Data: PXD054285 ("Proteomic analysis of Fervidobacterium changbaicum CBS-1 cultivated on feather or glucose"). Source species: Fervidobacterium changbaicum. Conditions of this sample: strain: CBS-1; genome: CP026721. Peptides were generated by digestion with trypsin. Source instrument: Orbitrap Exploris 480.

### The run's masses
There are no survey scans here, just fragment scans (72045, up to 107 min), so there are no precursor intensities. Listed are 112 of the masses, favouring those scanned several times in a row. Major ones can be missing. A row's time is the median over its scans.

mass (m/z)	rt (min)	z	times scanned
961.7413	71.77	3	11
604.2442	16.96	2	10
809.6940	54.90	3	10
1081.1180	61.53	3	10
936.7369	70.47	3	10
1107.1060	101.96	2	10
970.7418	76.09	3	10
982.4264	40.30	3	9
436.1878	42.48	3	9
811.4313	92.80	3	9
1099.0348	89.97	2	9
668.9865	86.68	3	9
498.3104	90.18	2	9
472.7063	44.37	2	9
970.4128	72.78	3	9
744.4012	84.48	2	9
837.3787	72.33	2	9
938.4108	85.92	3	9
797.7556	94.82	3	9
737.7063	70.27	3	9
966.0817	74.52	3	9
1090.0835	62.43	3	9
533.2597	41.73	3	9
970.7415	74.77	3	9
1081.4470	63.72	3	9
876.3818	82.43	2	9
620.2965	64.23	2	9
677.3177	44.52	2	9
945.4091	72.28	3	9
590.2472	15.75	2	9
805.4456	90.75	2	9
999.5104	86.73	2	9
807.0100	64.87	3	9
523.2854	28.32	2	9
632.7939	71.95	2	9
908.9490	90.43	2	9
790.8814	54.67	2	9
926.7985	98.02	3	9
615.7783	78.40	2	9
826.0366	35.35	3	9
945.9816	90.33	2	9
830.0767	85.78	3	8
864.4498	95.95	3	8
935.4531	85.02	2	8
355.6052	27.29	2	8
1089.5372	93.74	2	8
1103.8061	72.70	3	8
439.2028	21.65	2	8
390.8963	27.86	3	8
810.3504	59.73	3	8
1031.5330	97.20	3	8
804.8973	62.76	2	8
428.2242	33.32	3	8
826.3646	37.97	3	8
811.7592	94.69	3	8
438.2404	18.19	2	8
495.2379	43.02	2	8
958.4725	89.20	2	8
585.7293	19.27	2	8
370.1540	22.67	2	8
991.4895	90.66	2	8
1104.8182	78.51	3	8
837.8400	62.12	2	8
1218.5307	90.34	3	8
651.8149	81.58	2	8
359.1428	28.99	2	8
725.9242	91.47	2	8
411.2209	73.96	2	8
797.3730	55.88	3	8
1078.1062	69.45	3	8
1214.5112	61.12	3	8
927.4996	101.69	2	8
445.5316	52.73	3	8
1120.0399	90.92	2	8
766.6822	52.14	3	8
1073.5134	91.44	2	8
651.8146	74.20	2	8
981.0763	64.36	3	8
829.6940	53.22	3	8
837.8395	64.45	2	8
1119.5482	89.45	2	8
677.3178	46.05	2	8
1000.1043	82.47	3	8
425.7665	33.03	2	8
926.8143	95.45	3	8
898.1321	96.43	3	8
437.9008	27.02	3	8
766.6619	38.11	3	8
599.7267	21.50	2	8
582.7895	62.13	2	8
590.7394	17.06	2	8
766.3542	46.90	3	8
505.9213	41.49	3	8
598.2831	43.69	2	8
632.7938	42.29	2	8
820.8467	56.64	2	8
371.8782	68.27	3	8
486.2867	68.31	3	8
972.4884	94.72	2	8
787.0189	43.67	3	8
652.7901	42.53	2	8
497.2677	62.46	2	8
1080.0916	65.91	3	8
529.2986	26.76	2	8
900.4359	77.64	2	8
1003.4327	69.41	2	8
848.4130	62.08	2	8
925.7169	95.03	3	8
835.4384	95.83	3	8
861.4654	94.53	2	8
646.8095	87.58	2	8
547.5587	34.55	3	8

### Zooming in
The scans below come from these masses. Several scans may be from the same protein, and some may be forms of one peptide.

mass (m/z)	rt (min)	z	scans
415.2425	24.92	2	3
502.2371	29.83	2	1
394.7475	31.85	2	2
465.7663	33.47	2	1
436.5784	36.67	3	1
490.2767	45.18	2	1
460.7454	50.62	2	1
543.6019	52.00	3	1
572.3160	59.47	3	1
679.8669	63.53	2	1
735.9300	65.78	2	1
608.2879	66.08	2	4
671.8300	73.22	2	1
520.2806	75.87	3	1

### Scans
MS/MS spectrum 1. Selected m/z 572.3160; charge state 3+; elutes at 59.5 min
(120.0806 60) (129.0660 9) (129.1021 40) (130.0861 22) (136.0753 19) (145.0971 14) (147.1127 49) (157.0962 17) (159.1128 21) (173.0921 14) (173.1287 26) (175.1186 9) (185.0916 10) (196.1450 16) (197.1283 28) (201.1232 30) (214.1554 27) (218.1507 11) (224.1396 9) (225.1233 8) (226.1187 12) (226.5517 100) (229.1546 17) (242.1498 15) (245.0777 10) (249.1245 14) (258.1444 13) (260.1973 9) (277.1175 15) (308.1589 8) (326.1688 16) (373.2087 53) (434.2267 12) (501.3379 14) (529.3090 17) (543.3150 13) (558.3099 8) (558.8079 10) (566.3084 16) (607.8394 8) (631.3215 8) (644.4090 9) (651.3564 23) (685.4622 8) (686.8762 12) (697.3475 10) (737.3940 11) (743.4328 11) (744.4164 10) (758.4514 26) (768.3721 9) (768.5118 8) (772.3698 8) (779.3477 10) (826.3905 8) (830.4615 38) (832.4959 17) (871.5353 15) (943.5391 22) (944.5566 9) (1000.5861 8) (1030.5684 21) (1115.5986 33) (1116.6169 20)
Candidate: QLTASVDELNLRVEK (0.99)
Peak labels:
129.10,y1-H2O
130.09,y1-NH3
147.11,y1
214.16,a2
224.14,b2-H2O
225.12,b2-NH3
242.15,b2
258.14,y2-H2O
326.17,b3-NH3
558.31,y9^2
558.81,y9^2 M+1
566.31,precursor-H2O^3
607.84,y10^2
644.41,y5
651.36,y11^2
686.88,y12^2
697.35,b7-H2O
737.39,y13^2
758.45,y6
826.39,b8-H2O
871.54,y7
1000.59,y8
1115.60,y9
Probable second peptide in the scan: ISISTVGIPEK (2+, m/z 572.33): b2 201.12, y3 373.21, y5 543.32, y7 743.43, y8 830.46, y9 943.54

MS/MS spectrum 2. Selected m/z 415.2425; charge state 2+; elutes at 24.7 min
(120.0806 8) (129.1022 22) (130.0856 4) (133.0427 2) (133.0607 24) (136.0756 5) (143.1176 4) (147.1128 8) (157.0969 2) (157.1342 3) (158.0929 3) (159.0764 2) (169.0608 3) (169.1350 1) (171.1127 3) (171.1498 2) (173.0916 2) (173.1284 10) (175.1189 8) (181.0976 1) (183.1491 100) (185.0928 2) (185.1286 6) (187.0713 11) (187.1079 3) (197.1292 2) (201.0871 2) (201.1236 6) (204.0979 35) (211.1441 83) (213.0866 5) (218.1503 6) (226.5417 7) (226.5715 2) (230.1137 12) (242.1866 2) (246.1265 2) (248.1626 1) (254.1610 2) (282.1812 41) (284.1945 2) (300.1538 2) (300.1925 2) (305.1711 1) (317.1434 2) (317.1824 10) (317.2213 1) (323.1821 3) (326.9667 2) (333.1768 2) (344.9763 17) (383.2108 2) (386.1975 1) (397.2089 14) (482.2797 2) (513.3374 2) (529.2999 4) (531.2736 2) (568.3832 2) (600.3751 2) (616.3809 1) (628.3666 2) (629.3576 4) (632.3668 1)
Candidate: KLSAISPN (0.30); or something unlisted (0.70)
Peak labels:
133.06,y1
213.09,y2-NH3
230.11,y2
242.19,b2
317.14,y3
513.34,b5
600.38,b6

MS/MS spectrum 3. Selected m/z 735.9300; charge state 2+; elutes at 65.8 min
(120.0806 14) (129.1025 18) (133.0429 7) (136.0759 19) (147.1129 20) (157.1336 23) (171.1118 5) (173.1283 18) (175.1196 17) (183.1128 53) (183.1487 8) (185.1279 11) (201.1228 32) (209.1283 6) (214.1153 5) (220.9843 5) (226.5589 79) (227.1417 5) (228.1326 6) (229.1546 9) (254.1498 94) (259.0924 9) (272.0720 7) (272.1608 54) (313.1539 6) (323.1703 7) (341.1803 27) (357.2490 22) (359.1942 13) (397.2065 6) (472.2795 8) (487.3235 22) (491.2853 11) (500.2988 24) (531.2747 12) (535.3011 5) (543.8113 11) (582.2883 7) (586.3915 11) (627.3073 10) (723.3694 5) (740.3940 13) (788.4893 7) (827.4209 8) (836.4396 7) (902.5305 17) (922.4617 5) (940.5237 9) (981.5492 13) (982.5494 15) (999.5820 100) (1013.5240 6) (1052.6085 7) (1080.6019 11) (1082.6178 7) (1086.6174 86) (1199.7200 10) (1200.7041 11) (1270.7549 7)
Candidate: LSAISPNTTVNIIK (0.99)
Peak labels:
129.10,y1-H2O
147.11,y1
157.13,internal AI-CO
173.13,a2
183.11,b2-H2O
185.13,internal AI
201.12,b2
228.13,internal NI
254.15,b3-H2O
272.16,b3
359.19,internal SAIS
472.28,b5
487.32,y4
491.29,y9-H2O^2
500.30,y9^2
535.30,y10-NH3^2
543.81,y10^2
586.39,y5
627.31,internal PNTTVN
788.49,y7
902.53,y8
982.55,y9-NH3
999.58,y9
1086.62,y10
1270.75,y12

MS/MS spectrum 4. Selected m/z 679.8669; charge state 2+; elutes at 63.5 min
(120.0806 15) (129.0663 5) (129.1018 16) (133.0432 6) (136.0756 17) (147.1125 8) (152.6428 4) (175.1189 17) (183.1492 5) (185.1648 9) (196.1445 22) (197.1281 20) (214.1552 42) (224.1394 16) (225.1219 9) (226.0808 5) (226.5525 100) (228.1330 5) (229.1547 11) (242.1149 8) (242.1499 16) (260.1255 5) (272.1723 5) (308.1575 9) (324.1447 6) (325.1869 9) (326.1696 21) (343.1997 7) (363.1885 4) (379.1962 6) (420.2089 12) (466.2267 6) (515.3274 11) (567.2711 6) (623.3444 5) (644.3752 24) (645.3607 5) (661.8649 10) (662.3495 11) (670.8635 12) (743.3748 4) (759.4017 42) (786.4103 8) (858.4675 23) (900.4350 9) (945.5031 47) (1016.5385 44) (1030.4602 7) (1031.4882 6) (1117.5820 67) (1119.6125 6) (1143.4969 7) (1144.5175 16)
Compared with scan 1, this peptide measures about 356.21 Da lighter. The peaks in common include that scan's b2. Shifted by that mass: that scan's y7 to 515.33 (y4 here), y8 to 644.38 (y5 here), y9 to 759.40 (y6 here).
Candidate: QLTASVDELNLR (0.99)
Peak labels:
175.12,y1
214.16,a2
224.14,b2-H2O
225.12,b2-NH3
228.13,internal LN
242.11,internal TAS-H2O
242.15,b2
260.13,internal TAS
325.19,b3-H2O
326.17,b3-NH3
343.20,b3
515.33,y4
644.38,y5
670.86,precursor-H2O^2
759.40,y6
858.47,y7
945.50,y8
1016.54,y9
1117.58,y10

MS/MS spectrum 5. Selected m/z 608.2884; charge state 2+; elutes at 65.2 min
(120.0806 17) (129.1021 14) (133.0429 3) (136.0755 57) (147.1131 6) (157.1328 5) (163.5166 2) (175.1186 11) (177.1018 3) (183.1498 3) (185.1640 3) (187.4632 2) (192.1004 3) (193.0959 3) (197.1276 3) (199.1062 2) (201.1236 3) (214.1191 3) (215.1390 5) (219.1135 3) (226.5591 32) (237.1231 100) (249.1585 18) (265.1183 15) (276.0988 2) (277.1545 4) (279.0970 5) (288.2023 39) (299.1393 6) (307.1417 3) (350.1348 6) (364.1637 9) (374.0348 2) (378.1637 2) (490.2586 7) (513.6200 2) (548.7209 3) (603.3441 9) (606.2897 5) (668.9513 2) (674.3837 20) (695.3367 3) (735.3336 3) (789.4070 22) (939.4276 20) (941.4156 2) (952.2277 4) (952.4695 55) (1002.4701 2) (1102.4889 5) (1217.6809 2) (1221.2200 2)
Candidate: IYGFEEIGC(+57.02)K (0.95)
Peak labels:
120.08,imm. F
129.10,y1-H2O
133.04,imm. C(cam)
136.08,imm. Y
147.11,y1
249.16,a2
277.15,b2
307.14,y2
364.16,y3
606.29,y5
735.33,y6
939.43,y8
1102.49,y9

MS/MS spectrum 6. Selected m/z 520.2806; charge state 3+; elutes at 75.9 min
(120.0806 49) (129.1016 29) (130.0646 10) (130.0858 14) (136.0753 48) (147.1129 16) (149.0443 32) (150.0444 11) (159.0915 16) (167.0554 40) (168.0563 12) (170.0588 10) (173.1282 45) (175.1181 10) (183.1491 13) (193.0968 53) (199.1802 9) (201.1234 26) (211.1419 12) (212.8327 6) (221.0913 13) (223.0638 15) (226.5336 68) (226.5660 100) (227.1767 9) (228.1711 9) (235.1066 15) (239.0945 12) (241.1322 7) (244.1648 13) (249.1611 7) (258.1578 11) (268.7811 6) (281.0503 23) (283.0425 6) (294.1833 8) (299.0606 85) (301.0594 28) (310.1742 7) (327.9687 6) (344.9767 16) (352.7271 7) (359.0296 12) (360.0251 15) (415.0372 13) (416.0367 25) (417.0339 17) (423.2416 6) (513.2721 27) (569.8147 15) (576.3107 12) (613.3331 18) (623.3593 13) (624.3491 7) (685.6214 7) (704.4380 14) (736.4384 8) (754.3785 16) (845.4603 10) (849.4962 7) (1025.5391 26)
Candidate: GYISLPDRYLSFK (0.90)
Peak labels:
120.08,imm. F
129.10,y1-H2O
130.09,y1-NH3
136.08,imm. Y
147.11,y1
193.10,a2
221.09,b2
294.18,y2
513.27,y8^2
569.81,y9^2
613.33,y10^2
1025.54,y8

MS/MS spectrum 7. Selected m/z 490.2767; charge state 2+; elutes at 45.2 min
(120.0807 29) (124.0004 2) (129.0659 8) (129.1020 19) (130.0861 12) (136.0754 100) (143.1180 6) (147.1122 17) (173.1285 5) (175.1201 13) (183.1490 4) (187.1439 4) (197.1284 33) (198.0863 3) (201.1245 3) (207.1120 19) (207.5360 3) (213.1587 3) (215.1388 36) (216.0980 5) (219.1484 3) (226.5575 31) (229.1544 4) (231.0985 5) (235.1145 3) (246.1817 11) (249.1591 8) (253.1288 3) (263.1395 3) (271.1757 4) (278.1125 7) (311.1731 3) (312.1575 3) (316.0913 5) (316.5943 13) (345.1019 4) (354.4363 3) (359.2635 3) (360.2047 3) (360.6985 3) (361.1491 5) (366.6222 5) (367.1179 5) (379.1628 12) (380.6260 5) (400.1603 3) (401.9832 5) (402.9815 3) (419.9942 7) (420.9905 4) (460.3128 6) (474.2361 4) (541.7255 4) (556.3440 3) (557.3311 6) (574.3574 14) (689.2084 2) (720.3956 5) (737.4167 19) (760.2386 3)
Candidate: EIYNTIVK (0.99)
Peak labels:
129.10,y1-H2O
130.09,y1-NH3
136.08,imm. Y
147.11,y1
198.09,internal NT-H2O
213.16,internal IV
215.14,a2
216.10,internal NT
229.15,y2-NH3
246.18,y2
278.11,internal YN
359.26,y3
360.20,y6-H2O^2
360.70,y6-NH3^2
361.15,internal YNT-H2O
379.16,internal YNT
460.31,y4
556.34,y5-H2O
557.33,y5-NH3
574.36,y5
720.40,y6-NH3
737.42,y6

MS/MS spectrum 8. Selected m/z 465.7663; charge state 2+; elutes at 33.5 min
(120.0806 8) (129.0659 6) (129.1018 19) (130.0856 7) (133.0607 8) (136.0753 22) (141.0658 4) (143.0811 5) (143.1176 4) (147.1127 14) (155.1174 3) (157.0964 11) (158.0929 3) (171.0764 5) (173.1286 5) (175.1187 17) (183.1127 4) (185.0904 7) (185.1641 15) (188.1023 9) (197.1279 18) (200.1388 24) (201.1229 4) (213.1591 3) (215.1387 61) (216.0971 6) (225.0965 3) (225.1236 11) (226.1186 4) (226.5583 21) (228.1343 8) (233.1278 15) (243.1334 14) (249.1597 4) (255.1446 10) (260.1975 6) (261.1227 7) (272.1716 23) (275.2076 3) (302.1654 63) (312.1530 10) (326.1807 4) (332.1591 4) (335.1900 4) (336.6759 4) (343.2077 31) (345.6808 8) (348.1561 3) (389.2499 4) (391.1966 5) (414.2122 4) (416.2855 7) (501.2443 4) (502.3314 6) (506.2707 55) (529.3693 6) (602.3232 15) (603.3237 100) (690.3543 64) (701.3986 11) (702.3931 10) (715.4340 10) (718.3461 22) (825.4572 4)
Candidate: NTGEIGVIK (0.75); or something unlisted (0.25)
Peak labels:
129.10,y1-H2O
130.09,y1-NH3
147.11,y1
188.10,a2
216.10,b2
260.20,y2
416.29,y4
529.37,y5
715.43,y7

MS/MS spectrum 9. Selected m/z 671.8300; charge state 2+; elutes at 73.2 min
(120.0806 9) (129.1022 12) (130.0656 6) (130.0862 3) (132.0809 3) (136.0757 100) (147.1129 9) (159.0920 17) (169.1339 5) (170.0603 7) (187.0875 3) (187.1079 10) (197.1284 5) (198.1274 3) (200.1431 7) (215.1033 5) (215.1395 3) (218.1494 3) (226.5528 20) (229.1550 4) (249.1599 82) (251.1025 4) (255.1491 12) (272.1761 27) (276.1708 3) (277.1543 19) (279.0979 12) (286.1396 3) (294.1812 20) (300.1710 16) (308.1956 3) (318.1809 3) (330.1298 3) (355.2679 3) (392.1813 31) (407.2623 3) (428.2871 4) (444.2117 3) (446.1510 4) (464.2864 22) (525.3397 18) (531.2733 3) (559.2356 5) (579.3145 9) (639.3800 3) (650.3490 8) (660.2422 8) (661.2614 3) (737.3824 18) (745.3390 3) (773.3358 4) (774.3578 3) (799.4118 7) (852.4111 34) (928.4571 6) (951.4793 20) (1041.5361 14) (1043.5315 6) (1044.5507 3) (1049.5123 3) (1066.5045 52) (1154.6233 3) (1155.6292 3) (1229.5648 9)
Candidate: LYDVDSADGIFK (0.99)
Peak labels:
120.08,imm. F
129.10,y1-H2O
130.09,y1-NH3
136.08,imm. Y
147.11,y1
187.11,internal DV-CO
215.10,internal DV
249.16,a2
251.10,internal YD-CO
276.17,y2-H2O
277.15,b2
279.10,internal YD
286.14,internal DGI
294.18,y2
318.18,internal GIF
330.13,internal DVD
392.18,b3
407.26,y3
464.29,y4
579.31,y5
650.35,y6
737.38,y7
852.41,y8
951.48,y9
1066.50,y10
1229.56,y11
Probable second peptide in the scan: WLLEC(+57.02)NPPLAK (2+, m/z 670.86): y2 218.15, b2 300.17, y4 428.29, y5 525.34, y6 639.38, y7 799.41, y8 928.46, y9 1041.54, y10 1154.62

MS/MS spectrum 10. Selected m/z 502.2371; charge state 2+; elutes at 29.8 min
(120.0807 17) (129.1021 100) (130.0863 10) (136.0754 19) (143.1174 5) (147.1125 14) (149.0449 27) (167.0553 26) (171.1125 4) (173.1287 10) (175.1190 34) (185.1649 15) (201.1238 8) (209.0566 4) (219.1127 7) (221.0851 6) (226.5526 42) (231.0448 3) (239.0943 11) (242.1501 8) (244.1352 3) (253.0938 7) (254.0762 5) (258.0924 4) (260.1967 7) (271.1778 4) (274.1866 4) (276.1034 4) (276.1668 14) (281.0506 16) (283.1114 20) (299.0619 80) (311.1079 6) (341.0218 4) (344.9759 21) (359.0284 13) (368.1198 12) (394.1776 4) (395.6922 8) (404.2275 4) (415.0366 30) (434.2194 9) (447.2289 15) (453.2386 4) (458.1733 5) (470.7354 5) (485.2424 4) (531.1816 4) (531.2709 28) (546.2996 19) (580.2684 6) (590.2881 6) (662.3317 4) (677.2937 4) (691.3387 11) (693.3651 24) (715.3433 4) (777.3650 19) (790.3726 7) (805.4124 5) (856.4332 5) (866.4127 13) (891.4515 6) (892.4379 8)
Candidate: M(+15.99)YFVSGQR (0.99)
Peak labels:
120.08,imm. F
136.08,imm. Y
175.12,y1
283.11,a2
311.11,b2
394.18,b3-CH4SO
447.23,y4
458.17,b3
546.30,y5
693.37,y6
856.43,y7
Probable second peptide in the scan: LSITADQTR (2+, m/z 502.77): b2 201.12, y2 276.17, y3 404.23, y5 590.29, y6 691.34, y8 891.45

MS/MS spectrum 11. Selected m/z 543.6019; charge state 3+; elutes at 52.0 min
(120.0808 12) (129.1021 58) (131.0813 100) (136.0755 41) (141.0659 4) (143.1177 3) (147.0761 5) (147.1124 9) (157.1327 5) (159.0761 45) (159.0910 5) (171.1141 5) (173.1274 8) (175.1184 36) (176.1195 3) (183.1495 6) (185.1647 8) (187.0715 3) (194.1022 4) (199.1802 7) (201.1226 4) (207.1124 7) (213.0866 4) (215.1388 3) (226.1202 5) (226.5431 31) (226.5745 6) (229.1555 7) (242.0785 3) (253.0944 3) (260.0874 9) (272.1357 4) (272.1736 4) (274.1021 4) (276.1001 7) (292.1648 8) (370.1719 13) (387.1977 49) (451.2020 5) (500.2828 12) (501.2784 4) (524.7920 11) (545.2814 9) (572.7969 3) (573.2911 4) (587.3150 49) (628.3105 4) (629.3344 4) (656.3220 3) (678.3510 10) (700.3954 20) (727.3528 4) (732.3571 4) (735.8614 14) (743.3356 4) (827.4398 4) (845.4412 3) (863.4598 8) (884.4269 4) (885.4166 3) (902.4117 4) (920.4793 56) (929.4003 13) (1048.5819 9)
Candidate: SADGSYKGYISLPDR (0.99)
Peak labels:
131.08,a2
136.08,imm. Y
141.07,b2-H2O
159.08,b2
173.13,internal IS-CO
175.12,y1
176.12,y1 M+1
187.07,internal AD
194.10,y3^2
201.12,internal IS
213.09,internal PD
242.08,internal DGS-H2O
260.09,internal DGS
272.14,y2-H2O
274.10,b3
292.16,internal YK
370.17,y3-NH3
387.20,y3
500.28,y4
524.79,y9^2
587.32,y5
678.35,y12^2
700.40,y6
727.35,y13-NH3^2
735.86,y13^2
845.44,y7-H2O
863.46,y7
920.48,y8
929.40,b9
1048.58,y9

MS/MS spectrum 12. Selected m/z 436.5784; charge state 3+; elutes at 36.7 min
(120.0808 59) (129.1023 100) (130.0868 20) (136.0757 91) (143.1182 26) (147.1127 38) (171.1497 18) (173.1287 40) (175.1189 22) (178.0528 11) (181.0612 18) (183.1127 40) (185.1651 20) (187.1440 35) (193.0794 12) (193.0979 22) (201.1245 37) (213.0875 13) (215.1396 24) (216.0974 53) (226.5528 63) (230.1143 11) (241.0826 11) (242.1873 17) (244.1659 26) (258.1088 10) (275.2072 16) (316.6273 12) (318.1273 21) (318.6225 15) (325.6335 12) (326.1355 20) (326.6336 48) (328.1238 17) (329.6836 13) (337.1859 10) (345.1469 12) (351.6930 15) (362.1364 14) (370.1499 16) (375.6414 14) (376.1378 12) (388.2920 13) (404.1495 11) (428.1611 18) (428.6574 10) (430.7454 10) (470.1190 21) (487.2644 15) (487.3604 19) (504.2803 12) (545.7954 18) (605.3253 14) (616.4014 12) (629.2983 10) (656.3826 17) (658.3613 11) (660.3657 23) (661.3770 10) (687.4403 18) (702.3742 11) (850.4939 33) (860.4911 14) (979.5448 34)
Candidate: ISQEYAEVLKK (0.99)
Peak labels:
129.10,y1-H2O
130.09,y1-NH3
136.08,imm. Y
147.11,y1
173.13,a2
183.11,b2-H2O
201.12,b2
275.21,y2
388.29,y3
487.36,y4
545.80,y9-NH3^2
616.40,y5
687.44,y6
979.54,y8

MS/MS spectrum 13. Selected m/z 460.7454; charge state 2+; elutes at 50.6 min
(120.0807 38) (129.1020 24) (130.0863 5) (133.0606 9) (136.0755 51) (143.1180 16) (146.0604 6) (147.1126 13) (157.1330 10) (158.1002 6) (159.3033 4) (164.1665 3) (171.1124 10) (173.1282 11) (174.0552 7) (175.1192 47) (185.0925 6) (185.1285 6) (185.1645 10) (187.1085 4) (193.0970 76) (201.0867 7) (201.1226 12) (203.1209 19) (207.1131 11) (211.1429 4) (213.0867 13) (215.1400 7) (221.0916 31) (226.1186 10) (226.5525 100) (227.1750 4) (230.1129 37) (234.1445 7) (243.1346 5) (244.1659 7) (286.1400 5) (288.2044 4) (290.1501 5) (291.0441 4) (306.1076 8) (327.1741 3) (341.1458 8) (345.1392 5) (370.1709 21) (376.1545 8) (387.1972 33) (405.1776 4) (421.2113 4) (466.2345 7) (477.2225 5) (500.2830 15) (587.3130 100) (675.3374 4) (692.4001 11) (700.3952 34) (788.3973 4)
Against scan 11, the neutral mass is about 708.31 Da lighter. The peaks in common include that scan's y1, y3, y4, y5 and y6. Shifted by that mass: scan 11's b9 to 221.09 (b2 here).
Candidate: GYISLPDR (0.99)
Peak labels:
136.08,imm. Y
173.13,internal IS-CO
175.12,y1
185.09,internal PD-CO
193.10,a2
201.12,internal IS
211.14,internal LP
213.09,internal PD
221.09,b2
290.15,y2
370.17,y3-NH3
387.20,y3
421.21,b4
500.28,y4
587.31,y5
700.40,y6

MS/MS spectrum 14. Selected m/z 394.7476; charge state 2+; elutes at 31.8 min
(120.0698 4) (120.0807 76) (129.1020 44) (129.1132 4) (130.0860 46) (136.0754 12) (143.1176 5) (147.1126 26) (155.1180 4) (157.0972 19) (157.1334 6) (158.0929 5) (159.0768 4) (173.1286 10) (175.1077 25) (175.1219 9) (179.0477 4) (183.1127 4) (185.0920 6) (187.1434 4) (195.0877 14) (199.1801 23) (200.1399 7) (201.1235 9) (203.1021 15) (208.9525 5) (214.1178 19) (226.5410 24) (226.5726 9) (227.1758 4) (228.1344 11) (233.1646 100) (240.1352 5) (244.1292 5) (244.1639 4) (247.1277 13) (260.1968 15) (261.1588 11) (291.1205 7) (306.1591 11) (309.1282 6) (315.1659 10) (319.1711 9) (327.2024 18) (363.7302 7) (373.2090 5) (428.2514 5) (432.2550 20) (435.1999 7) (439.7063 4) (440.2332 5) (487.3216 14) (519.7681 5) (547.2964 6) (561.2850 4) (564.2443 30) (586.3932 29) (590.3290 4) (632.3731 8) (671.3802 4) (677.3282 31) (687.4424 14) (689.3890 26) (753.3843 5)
Compared with scan 3, this peptide measures about 682.36 Da lighter. Recurring here: that scan's y1, y4 and y5.
Candidate: TTVNIIK (0.98)
Peak labels:
129.10,y1-H2O
130.09,y1-NH3
147.11,y1
175.11,a2
185.09,b2-H2O
203.10,b2
244.16,y4^2
260.20,y2
315.17,internal TVN
327.20,internal VNI
428.25,internal TVNI
487.32,y4
586.39,y5
687.44,y6

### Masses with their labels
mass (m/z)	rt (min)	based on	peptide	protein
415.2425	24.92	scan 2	KLSAISPN (only a guess)	pyrB, if the peptide is right
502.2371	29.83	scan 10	M(+15.99)YFVSGQR	Alanyl-tRNA editing protein (A0ABX5QUK8)
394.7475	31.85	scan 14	TTVNIIK	pyrB
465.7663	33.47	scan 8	NTGEIGVIK (uncertain)	Alanyl-tRNA editing protein (A0ABX5QUK8), if the peptide is right
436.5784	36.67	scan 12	ISQEYAEVLKK	Alanyl-tRNA editing protein (A0ABX5QUK8)
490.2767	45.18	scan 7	EIYNTIVK	pyrB
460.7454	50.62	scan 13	GYISLPDR	pyrB
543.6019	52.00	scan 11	SADGSYKGYISLPDR	pyrB
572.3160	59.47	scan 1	QLTASVDELNLRVEK	Alanyl-tRNA editing protein (A0ABX5QUK8)
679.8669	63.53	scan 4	QLTASVDELNLR	Alanyl-tRNA editing protein (A0ABX5QUK8)
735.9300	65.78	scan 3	LSAISPNTTVNIIK	pyrB
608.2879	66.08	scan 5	IYGFEEIGC(+57.02)K	pyrB
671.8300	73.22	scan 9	LYDVDSADGIFK	pyrB
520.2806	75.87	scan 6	GYISLPDRYLSFK	pyrB

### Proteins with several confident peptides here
- Scans 1, 4, 10 and 12: 4 peptides of Alanyl-tRNA editing protein (CBS1_02355, A0ABX5QUK8). These scans cover residues 220-227, 245-259 and 274-284 of its 375 residues. Scan 8 may belong here too.
- Scans 3, 5, 6, 7, 9, 11, 13 and 14: 8 peptides of Aspartate carbamoyltransferase (pyrB, A0ABX5QUT0). These scans cover residues 392-399, 406-437, 442-455 and 471-480 of its 522 residues. Scan 2 may belong here too.